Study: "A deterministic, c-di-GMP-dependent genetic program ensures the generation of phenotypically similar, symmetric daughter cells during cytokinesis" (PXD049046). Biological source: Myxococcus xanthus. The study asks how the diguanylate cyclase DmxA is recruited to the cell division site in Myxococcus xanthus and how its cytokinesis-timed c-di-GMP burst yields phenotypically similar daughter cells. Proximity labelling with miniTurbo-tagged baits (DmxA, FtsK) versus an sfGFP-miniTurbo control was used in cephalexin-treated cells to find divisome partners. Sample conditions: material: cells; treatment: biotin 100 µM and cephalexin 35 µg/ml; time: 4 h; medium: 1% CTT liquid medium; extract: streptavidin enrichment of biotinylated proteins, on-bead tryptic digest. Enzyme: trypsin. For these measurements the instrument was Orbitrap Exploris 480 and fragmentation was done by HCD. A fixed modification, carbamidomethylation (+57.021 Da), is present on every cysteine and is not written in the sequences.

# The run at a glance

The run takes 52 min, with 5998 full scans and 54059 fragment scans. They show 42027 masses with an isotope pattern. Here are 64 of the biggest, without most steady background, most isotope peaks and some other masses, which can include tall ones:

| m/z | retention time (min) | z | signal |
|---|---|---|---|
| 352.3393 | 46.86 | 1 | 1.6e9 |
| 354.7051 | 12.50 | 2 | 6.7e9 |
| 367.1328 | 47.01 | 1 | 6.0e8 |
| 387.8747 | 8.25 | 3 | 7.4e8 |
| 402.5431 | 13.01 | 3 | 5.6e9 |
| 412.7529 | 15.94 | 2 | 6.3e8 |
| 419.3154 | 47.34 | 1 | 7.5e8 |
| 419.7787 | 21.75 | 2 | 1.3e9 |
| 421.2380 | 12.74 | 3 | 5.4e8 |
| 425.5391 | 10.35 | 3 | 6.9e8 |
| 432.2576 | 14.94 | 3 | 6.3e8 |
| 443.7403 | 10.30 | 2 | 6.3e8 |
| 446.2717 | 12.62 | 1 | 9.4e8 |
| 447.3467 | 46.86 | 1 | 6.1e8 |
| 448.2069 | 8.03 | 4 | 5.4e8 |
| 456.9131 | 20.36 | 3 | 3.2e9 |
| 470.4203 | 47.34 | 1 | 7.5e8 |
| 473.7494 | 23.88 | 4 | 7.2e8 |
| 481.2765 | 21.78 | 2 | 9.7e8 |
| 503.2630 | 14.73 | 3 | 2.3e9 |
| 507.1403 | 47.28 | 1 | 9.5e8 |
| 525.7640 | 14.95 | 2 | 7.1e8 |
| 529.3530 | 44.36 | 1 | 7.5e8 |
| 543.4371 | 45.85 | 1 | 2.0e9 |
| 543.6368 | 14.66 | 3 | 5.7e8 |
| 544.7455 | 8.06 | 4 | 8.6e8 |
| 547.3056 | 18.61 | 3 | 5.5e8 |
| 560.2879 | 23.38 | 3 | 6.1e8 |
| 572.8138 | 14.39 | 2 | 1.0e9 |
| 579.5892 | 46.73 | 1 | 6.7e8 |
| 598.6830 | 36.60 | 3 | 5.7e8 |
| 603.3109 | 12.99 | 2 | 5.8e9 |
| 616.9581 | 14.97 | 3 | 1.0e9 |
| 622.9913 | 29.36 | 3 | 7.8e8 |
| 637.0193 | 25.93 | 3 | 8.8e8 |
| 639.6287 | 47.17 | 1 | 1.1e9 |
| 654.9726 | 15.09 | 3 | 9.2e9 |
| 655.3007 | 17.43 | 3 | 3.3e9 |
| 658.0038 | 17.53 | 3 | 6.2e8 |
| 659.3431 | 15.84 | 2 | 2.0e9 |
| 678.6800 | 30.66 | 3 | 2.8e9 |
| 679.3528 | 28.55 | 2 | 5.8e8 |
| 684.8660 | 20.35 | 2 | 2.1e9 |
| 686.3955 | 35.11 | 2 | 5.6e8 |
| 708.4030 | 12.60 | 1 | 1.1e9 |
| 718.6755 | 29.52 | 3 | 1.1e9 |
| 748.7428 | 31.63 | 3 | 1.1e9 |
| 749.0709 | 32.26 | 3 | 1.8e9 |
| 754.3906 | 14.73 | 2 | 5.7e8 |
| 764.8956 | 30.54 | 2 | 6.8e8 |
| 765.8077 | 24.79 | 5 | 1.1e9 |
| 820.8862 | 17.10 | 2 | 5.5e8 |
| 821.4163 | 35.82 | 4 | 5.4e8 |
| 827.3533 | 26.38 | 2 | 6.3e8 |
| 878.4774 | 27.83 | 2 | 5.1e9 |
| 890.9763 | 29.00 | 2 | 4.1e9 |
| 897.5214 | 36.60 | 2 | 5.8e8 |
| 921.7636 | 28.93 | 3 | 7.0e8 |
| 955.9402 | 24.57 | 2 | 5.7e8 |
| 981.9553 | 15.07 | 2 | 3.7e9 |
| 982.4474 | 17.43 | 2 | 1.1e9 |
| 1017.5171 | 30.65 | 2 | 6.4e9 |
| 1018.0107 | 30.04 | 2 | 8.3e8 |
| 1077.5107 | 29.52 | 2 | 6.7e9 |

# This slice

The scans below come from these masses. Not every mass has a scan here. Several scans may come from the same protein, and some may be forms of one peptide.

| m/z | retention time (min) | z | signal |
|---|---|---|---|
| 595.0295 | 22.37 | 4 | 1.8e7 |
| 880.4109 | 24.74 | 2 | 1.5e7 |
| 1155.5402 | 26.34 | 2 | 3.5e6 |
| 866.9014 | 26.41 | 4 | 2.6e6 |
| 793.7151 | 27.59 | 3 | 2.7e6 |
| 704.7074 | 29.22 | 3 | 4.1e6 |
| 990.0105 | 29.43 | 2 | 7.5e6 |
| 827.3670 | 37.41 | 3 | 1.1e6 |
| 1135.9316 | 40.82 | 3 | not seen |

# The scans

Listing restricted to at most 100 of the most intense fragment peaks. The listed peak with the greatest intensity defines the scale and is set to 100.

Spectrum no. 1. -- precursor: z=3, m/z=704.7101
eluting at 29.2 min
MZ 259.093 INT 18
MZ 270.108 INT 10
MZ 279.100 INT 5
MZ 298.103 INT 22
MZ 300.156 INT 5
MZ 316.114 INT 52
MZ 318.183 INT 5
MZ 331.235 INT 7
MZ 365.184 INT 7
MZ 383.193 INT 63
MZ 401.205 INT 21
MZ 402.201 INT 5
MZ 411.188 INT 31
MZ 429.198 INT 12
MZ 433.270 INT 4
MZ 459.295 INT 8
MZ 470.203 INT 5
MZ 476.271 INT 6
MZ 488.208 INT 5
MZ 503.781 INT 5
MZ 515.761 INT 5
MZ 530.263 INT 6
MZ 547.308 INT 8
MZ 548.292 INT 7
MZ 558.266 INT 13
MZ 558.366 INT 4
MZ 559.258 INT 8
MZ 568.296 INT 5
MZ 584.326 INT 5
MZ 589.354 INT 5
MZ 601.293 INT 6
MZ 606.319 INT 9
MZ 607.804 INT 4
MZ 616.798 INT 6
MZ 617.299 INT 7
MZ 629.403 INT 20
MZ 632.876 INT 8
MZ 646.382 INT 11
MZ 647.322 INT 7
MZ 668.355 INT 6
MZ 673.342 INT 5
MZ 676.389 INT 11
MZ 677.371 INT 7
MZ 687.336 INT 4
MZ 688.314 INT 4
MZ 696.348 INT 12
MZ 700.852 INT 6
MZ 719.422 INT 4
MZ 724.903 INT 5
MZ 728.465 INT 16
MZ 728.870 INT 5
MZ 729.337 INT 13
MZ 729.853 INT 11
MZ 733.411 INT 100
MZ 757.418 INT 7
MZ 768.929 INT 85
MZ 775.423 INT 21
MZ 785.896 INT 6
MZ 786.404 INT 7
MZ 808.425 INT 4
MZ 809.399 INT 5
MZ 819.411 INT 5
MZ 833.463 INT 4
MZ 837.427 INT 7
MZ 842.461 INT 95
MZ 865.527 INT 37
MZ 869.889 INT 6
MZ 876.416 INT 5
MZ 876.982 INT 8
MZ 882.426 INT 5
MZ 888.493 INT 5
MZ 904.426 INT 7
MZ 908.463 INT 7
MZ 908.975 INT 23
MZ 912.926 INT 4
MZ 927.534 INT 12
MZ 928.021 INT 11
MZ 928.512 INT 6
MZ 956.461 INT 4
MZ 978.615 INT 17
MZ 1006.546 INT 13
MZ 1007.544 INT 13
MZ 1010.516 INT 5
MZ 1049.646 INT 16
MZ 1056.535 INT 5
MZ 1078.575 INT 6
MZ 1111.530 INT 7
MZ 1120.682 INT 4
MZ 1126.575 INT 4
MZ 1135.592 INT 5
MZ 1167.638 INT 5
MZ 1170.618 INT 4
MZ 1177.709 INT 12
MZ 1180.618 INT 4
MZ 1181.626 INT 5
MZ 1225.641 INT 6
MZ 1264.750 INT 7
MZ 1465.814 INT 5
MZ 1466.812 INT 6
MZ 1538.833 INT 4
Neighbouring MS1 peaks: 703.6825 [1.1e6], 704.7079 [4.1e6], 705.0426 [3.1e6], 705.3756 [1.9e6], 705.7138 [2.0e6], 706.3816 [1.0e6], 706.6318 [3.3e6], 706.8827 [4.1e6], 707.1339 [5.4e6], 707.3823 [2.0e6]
Candidate sequences:
- EEGIFAGGSSGAAIHVAVQLAK (secure, 99%)
Peaks accounted for: y3 = 331.235; y4 = 459.295; y5 = 558.366; y6 = 629.403; y7 = 728.465; y8 = 865.527; y8++ = 433.270; y9 = 978.615; y10 = 1049.646; y11 = 1120.682; y12 = 1177.709; y12++ = 589.354; y13 = 1264.750; y13++ = 632.876; y14++ = 676.389; y16 = 1465.814; y16++ = 733.411; y17++ = 768.929; y18++ = 842.461; b2 = 259.093; b3 = 316.114; b4 = 429.198; y16-NH3++ = 724.903; y18-H2O++ = 833.463; b3-H2O = 298.103; b4-H2O = 411.188; b5-H2O = 558.266; b19-H2O++ = 882.426; a4 = 401.205; internal EGI = 300.156; internal GIF = 318.183; y16 13C = 1466.812

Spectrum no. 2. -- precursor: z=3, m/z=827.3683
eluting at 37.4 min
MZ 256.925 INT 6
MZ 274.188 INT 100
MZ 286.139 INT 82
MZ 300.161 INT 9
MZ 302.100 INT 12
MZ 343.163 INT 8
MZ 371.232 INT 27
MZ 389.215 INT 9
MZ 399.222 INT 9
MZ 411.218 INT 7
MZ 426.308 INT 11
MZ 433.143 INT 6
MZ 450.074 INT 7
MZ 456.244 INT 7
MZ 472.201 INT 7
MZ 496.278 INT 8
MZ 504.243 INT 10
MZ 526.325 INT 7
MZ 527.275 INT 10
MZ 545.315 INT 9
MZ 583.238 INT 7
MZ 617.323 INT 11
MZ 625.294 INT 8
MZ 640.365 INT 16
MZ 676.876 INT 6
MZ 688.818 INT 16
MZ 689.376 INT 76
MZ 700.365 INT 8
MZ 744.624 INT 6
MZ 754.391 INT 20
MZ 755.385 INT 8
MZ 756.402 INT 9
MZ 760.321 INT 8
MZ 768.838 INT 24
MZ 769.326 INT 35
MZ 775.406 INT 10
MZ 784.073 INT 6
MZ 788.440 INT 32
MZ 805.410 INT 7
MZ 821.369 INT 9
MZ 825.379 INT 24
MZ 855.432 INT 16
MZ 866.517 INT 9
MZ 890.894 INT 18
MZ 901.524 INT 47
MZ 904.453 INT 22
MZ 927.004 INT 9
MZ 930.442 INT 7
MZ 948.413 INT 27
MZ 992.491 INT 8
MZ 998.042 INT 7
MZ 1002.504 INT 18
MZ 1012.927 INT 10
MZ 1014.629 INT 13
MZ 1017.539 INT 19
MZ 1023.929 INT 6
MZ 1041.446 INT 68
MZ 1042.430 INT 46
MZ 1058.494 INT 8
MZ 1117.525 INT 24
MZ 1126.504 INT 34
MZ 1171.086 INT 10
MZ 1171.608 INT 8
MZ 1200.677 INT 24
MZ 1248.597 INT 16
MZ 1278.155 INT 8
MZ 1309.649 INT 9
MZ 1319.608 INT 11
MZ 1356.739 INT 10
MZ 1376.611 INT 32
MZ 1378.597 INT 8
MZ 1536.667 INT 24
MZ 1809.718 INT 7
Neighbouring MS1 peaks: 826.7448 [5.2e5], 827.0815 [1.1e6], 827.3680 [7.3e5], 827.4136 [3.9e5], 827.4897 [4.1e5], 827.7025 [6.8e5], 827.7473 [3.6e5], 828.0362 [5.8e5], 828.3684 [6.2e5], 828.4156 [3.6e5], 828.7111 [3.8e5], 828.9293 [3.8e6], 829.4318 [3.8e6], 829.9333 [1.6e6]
Candidate sequences:
- VEGIGEDMLCGAMDFTHLDDVR (secure, 99%)
Peaks accounted for: y2 = 274.188; y3 = 389.215; y4 = 504.243; y5 = 617.323; y6 = 754.391; y7 = 855.432; y8 = 1002.504; y9 = 1117.525; y11 = 1319.608; y12 = 1376.611; y12++ = 688.818; y13 = 1536.667; y13++ = 768.838; y14++ = 825.379; y15++ = 890.894; y16++ = 948.413; y17++ = 1012.927; y18++ = 1041.446; y20++ = 1126.504; b3 = 286.139; b4 = 399.222; b5 = 456.244; y5-H2O++ = 300.161; y13-NH3++ = 760.321; a4 = 371.232; parent-H2O+++ = 821.369; internal GED = 302.100
Looks chimeric with: LLAGVDAILVPGGFGVR, charge 2, m/z 827.49; its peaks: b7 = 640.365; y7 = 689.376; y8 = 788.440; y9 = 901.524; y12 = 1200.677

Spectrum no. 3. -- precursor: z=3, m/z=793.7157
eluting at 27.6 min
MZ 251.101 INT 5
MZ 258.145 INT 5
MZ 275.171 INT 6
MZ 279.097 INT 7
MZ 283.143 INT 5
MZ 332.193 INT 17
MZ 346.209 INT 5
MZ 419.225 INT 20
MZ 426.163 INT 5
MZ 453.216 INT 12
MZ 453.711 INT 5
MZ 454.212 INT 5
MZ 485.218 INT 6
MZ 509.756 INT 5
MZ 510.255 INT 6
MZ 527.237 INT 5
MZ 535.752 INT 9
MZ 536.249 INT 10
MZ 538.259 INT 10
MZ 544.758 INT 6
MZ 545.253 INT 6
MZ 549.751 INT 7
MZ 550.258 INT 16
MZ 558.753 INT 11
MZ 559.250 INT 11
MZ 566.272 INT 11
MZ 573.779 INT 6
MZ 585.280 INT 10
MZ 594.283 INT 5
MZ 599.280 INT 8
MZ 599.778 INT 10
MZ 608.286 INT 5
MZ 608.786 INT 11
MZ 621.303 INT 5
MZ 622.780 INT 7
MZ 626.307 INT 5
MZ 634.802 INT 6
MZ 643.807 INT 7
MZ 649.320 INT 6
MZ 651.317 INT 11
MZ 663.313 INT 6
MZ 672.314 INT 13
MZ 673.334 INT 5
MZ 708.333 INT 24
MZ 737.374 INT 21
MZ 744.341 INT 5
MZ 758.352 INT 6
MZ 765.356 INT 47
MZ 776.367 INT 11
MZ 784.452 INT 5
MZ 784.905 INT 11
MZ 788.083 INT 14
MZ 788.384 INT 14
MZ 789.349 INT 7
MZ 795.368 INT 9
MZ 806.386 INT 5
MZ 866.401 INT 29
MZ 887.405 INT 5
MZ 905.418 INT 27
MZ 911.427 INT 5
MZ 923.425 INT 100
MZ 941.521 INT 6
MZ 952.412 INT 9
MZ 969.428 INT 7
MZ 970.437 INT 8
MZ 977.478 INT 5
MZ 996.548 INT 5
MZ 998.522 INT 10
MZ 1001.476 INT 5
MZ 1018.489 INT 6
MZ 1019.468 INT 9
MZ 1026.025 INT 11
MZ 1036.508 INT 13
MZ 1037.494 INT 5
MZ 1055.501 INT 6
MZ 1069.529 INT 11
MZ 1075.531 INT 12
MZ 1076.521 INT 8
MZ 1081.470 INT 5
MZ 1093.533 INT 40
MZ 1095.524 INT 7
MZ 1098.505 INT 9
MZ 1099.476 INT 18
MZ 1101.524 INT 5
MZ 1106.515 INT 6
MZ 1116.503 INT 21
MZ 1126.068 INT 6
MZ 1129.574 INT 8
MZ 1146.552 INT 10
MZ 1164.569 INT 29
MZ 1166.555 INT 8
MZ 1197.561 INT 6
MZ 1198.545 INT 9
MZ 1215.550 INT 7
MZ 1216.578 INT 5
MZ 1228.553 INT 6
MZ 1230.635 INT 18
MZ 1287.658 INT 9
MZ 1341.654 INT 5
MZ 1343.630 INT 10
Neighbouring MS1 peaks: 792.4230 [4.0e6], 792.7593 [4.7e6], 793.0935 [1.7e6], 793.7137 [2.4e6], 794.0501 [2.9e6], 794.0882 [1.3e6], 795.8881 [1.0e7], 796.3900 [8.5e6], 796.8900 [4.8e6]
Candidate sequences:
- QTEGKFDYFVAGLGTGGTMSGAGK (secure, 99%)
Peaks accounted for: y3 = 275.171; y4 = 332.193; y5 = 419.225; y6 = 550.258; y7 = 651.317; y8 = 708.333; y9 = 765.356; y10 = 866.401; y11 = 923.425; y12 = 1036.508; y13 = 1093.533; y14 = 1164.569; b8 = 969.428; b8++ = 485.218; b9 = 1116.503; b9++ = 558.753; b10++ = 608.286; b11++ = 643.807; b12 = 1343.630; b12++ = 672.314; y3-NH3 = 258.145; y11-H2O = 905.418; y11-H2O++ = 453.216; y12-H2O = 1018.489; y12-NH3 = 1019.468; y12-H2O++ = 509.756; y13-H2O++ = 538.259; y14-H2O = 1146.552; y14-H2O++ = 573.779; b6-H2O = 673.334; b7-NH3 = 789.349; b8-NH3 = 952.412; b9-H2O = 1098.505; b9-NH3 = 1099.476; b9-H2O++ = 549.751; b10-H2O = 1197.561; b10-NH3 = 1198.545; b10-H2O++ = 599.280; b10-NH3++ = 599.778; b11-H2O++ = 634.802; b12-H2O++ = 663.313; internal DY-CO = 251.101; internal DY = 279.097; internal FDY = 426.163; y12-H2O++ 13C = 510.255; b9++ 13C = 559.250; b8 13C = 970.437

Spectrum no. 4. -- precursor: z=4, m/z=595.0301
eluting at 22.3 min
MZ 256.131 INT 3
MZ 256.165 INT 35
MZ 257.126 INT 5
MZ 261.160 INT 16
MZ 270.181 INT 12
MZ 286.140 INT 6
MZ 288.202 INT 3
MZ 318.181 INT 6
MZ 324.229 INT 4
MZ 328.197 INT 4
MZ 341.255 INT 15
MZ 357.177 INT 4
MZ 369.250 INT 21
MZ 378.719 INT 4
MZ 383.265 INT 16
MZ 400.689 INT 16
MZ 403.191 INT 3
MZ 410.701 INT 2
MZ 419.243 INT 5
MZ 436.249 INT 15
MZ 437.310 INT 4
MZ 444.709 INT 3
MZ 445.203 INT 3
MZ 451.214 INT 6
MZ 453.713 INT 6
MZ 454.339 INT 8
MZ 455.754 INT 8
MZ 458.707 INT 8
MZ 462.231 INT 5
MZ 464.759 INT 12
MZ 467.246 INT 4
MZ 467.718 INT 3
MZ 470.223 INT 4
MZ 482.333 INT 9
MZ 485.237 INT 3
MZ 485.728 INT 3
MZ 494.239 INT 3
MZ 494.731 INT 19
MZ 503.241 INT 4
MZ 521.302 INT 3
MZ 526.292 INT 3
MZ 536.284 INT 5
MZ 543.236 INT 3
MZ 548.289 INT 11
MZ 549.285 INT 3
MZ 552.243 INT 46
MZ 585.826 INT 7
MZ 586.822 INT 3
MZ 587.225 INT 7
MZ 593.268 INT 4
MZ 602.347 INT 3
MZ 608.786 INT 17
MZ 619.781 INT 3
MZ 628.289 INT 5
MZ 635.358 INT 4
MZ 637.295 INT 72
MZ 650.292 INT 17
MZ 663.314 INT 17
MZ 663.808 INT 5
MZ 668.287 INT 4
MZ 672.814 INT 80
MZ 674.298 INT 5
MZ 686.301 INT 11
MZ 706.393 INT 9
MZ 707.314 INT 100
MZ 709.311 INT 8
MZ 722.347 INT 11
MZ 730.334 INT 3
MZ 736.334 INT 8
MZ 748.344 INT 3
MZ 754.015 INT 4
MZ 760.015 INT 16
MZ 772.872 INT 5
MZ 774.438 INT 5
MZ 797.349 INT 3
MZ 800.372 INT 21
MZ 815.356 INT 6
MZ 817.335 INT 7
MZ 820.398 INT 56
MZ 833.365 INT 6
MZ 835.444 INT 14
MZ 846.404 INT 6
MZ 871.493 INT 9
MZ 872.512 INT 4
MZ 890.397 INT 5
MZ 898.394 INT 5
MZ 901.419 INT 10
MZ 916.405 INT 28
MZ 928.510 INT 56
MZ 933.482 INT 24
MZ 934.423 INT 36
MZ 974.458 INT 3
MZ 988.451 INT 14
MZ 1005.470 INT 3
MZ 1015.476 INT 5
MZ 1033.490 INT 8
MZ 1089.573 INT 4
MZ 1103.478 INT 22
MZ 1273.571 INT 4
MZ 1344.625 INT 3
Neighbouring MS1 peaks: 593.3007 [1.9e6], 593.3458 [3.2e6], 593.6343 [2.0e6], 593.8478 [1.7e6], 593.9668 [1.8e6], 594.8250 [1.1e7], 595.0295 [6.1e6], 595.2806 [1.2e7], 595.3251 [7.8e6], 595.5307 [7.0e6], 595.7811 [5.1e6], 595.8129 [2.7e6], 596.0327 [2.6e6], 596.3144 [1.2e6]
Candidate sequences:
- VADTMESVTVAGIDSTHDEMLR (favoured, 75%)
- other (outside chance, 25%)
Peaks accounted for: y2 = 288.202; y3 = 419.243; y4 = 548.289; y5 = 663.314; y6 = 800.372; y6++ = 400.689; y7 = 901.419; y7++ = 451.214; y8 = 988.451; y8++ = 494.731; y9 = 1103.478; y9++ = 552.243; y10++ = 608.786; y11++ = 637.295; y12 = 1344.625; y12++ = 672.814; y13++ = 722.347; y14++ = 772.872; y20+++ = 736.334; y21+++ = 760.015; b3 = 286.140; b8 = 833.365; b9 = 934.423; b10 = 1033.490; y8-H2O++ = 485.728; y9-H2O++ = 543.236; y11-H2O++ = 628.289; y12-H2O++ = 663.808; b8-H2O = 815.356; b9-H2O = 916.405; b10-H2O = 1015.476; internal AGID = 357.177

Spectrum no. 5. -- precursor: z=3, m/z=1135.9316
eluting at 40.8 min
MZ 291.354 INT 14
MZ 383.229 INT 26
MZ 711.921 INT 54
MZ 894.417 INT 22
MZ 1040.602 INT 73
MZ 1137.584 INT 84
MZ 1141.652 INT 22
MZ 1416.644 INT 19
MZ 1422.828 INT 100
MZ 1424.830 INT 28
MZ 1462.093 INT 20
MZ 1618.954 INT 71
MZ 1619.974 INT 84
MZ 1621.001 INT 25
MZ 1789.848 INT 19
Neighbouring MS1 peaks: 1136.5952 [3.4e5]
Candidate sequences:
- LGSETDTLDAEGQVTAQAPVPALTPALIESALAR (uncertain, 60%)
- other (uncertain, 40%)
Peaks accounted for: y10 = 1040.602; y11 = 1141.652; y14 = 1422.828; y14++ = 711.921; y16 = 1618.954; b14 = 1416.644; internal PALT = 383.229

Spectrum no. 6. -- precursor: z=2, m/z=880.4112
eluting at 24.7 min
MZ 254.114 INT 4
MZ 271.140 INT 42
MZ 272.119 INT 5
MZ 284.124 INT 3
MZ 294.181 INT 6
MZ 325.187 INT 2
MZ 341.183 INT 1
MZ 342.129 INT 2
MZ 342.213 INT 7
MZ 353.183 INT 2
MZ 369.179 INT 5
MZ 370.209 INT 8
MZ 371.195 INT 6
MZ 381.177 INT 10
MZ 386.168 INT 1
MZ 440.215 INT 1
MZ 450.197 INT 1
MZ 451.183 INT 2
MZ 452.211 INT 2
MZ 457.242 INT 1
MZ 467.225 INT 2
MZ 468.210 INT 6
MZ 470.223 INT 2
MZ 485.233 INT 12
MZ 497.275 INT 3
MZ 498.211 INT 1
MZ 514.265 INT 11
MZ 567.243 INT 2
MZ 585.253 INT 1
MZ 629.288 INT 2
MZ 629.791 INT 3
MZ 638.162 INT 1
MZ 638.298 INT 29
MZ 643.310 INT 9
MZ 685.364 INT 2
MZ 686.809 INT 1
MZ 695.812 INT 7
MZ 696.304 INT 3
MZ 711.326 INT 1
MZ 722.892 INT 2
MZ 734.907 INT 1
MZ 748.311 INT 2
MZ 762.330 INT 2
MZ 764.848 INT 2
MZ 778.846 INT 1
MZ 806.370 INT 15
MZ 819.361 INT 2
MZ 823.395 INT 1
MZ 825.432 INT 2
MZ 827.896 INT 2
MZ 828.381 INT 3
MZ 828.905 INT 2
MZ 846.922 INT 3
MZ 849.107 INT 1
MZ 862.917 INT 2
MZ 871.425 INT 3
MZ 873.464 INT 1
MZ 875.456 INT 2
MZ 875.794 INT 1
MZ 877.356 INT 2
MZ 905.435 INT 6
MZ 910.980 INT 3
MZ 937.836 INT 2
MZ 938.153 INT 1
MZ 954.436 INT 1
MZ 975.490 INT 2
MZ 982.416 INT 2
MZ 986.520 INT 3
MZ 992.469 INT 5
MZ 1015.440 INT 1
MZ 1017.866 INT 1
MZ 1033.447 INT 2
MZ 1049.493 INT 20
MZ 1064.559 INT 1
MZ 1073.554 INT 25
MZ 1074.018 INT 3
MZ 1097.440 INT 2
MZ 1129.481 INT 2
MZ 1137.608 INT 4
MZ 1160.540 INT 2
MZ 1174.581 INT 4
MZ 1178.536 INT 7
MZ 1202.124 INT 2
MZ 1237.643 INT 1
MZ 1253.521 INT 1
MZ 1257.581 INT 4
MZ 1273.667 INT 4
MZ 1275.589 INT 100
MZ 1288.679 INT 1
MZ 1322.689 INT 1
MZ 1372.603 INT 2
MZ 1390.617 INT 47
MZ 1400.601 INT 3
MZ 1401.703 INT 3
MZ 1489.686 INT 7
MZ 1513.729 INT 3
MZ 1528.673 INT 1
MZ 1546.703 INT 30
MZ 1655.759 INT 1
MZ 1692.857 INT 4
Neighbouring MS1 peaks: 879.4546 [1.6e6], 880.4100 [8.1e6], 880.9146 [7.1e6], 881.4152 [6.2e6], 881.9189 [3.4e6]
Candidate sequences:
- NVGVDPEGSVYEGYFK (secure, 99%)
Peaks accounted for: y2 = 294.181; y3 = 457.242; y4 = 514.265; y5 = 643.310; y6 = 806.370; y7 = 905.435; y8 = 992.469; y9 = 1049.493; y10 = 1178.536; y11 = 1275.589; y11++ = 638.298; y12 = 1390.617; y12++ = 695.812; y13 = 1489.686; y14 = 1546.703; y15++ = 823.395; b3 = 271.140; b4 = 370.209; b5 = 485.233; b7 = 711.326; y3-NH3 = 440.215; y11-H2O = 1257.581; y11-H2O++ = 629.288; y11-NH3++ = 629.791; y12-H2O = 1372.603; y12-H2O++ = 686.809; y14-H2O++ = 764.848; b3-NH3 = 254.114; b4-NH3 = 353.183; b5-H2O = 467.225; b5-NH3 = 468.210; a4 = 342.213; internal PEG = 284.124; internal DPE = 342.129; internal GVDP = 369.179; internal VGVD = 371.195; internal PEGSV = 470.223

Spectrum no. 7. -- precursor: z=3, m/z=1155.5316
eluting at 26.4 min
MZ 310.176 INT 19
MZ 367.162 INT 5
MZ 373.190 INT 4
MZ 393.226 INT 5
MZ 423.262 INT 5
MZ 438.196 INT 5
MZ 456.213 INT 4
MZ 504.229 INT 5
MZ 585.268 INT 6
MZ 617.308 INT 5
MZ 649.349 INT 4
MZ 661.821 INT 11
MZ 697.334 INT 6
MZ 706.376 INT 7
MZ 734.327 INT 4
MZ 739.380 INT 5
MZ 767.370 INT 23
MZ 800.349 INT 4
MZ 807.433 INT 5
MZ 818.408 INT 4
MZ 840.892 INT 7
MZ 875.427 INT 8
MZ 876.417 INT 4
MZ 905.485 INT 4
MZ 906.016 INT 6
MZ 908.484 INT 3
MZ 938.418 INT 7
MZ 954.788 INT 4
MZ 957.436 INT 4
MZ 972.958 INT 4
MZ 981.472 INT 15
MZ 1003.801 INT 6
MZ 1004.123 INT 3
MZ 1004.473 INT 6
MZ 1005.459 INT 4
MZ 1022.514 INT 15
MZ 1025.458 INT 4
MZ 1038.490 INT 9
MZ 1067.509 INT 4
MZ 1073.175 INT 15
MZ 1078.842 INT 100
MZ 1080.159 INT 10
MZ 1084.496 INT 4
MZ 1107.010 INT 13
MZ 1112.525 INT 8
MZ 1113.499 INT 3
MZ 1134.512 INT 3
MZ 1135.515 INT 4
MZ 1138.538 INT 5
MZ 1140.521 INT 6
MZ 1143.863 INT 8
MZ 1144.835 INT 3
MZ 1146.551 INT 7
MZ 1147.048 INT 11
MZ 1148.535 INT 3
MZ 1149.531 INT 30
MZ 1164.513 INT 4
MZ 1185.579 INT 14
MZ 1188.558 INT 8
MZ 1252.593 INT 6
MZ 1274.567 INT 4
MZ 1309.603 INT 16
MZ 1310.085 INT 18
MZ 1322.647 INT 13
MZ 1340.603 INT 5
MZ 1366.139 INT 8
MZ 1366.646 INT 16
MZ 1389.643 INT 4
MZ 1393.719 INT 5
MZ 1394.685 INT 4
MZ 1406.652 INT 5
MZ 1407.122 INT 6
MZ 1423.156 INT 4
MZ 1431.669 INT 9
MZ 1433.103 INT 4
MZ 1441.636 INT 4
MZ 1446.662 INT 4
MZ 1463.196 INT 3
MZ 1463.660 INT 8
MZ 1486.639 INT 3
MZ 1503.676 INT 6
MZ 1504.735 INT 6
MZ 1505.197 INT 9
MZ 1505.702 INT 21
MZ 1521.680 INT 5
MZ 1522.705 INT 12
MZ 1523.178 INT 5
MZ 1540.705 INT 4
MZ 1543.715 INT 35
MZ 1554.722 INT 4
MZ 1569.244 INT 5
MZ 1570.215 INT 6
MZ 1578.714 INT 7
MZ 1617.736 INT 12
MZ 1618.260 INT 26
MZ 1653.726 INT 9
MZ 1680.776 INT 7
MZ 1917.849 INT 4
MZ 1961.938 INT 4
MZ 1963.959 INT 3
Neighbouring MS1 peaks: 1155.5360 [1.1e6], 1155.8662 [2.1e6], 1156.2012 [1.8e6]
Candidate sequences:
- ETPGAFMLNQYHNPDNIEAHYNTTGPEIYK (secure, 99%)
Peaks accounted for: y2 = 310.176; y3 = 423.262; y5 = 649.349; y6 = 706.376; y7 = 807.433; y8 = 908.484; y9 = 1022.514; y10 = 1185.579; y11 = 1322.647; y11++ = 661.821; y12++ = 697.334; y13 = 1522.705; y14++ = 818.408; y15++ = 875.427; y17 = 1961.938; y17++ = 981.472; y18++ = 1038.490; y19++ = 1107.010; y20++ = 1188.558; y21++ = 1252.593; y22++ = 1309.603; y23++ = 1366.139; y24++ = 1431.669; y25++ = 1505.197; y26++ = 1540.705; y27++ = 1569.244; y28++ = 1617.736; y28+++ = 1078.842; y29+++ = 1112.525; b5 = 456.213; b7 = 734.327; b12 = 1389.643; b13 = 1503.676; b20++ = 1140.521; b27++ = 1521.680; y13-H2O = 1504.735; y13-NH3 = 1505.702; y17-NH3++ = 972.958; y24-NH3++ = 1423.156; b4-H2O = 367.162; b5-H2O = 438.196; b6-H2O = 585.268; b13-NH3 = 1486.639; parent-H2O+++ = 1149.531; internal PGAF = 373.190; internal PGAFM = 504.229; y23++ 13C = 1366.646
Looks chimeric with: TSGAEAIHPGYGFLSENADFAR, charge 2, m/z 1155.54; its peaks: y3 = 393.226; b8 = 767.370; y13 = 1446.662; y14 = 1543.715; y15 = 1680.776

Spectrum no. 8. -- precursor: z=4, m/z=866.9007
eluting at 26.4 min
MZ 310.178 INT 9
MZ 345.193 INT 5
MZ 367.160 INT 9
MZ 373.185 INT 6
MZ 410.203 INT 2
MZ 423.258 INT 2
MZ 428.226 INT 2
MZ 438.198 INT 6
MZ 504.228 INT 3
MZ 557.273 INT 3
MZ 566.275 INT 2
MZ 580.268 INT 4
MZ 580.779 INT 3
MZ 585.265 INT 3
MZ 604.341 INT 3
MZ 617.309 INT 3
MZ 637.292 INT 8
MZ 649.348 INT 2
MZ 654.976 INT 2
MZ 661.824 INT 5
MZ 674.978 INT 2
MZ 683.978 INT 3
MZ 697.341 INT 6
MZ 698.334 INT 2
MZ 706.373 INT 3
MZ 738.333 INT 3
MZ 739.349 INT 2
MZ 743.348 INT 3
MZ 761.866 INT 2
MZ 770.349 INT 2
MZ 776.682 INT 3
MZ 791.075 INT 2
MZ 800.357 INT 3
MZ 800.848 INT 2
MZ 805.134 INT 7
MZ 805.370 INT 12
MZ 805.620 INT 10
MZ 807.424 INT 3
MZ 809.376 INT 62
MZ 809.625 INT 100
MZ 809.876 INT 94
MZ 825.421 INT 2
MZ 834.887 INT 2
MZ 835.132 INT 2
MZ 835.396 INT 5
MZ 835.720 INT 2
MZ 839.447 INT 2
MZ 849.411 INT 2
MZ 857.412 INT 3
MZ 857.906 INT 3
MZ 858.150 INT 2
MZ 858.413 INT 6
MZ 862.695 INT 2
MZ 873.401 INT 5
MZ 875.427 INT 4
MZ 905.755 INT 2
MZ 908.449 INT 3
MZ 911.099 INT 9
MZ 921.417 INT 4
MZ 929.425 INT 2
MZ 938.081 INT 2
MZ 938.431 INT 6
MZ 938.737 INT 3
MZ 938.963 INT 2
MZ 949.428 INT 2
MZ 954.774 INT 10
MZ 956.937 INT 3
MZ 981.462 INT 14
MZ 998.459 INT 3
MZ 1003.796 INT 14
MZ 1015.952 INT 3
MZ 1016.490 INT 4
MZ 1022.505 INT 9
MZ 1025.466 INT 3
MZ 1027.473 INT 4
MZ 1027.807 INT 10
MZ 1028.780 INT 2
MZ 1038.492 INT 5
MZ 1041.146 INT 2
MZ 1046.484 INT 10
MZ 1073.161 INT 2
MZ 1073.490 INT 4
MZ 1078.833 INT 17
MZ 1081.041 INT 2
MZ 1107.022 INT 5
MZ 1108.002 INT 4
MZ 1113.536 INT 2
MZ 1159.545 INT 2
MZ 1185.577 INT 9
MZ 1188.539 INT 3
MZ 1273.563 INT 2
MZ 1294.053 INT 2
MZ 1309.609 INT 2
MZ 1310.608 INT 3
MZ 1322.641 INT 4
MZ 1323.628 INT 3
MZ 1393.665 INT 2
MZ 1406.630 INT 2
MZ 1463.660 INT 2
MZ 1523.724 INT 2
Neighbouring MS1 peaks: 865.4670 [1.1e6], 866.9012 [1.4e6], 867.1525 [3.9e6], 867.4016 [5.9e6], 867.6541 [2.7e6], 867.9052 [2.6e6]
Same neutral mass as scan 7, in a different charge state and at about the same time. The peaks in common include scan 7's y12++, y15++, y17++, y18++, y19++, y20++, y22++ and y28+++.
Candidate sequences:
- ETPGAFMLNQYHNPDNIEAHYNTTGPEIYK (secure, 99%)
Peaks accounted for: y2 = 310.178; y3 = 423.258; y5 = 649.348; y6 = 706.373; y7 = 807.424; y9 = 1022.505; y10 = 1185.577; y11 = 1322.641; y11++ = 661.824; y12 = 1393.665; y12++ = 697.341; y13++ = 761.866; y15++ = 875.427; y17++ = 981.462; y18++ = 1038.492; y19++ = 1107.022; y19+++ = 738.333; y20++ = 1188.539; y21+++ = 835.396; y22++ = 1309.609; y22+++ = 873.401; y23+++ = 911.099; y24+++ = 954.774; y25+++ = 1003.796; y26+++ = 1027.473; y27+++ = 1046.484; y28+++ = 1078.833; y28++++ = 809.376; b14++ = 800.848; y14-NH3++ = 809.876; b4-H2O = 367.160; b5-H2O = 438.198; b6-H2O = 585.265; internal PGAF = 373.185; internal PGAFM = 504.228; internal PGAFML = 617.309; y28++++ 13C = 809.625; y26+++ 13C = 1027.807

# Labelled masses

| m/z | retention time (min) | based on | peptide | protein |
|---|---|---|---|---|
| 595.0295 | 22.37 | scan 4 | VADTMESVTVAGIDSTHDEMLR (uncertain) | - |
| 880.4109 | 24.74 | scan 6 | NVGVDPEGSVYEGYFK | Cystathionine beta-synthase (Q1DAQ3) |
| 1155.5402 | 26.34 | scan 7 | ETPGAFMLNQYHNPDNIEAHYNTTGPEIYK | Cystathionine beta-synthase (Q1DAQ3) |
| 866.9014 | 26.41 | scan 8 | ETPGAFMLNQYHNPDNIEAHYNTTGPEIYK | Cystathionine beta-synthase (Q1DAQ3) |
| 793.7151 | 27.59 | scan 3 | QTEGKFDYFVAGLGTGGTMSGAGK | Cystathionine beta-synthase (Q1DAQ3) |
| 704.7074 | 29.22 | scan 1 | EEGIFAGGSSGAAIHVAVQLAK | Cystathionine beta-synthase (Q1DAQ3) |
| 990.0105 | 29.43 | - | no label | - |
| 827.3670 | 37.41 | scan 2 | VEGIGEDMLCGAMDFTHLDDVR | Cystathionine beta-synthase (Q1DAQ3) |
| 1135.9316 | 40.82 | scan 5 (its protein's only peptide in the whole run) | LGSETDTLDAEGQVTAQAPVPALTPALIESALAR (uncertain) | truB, if the peptide is right (rests on one peptide) |

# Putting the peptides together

- Scans 1, 2, 3, 6, 7 and 8: 5 peptides of Cystathionine beta-synthase (MXAN_2041, Q1DAQ3). These scans cover residues 138-191, 202-217, 229-250 and 267-288 of its 455 residues.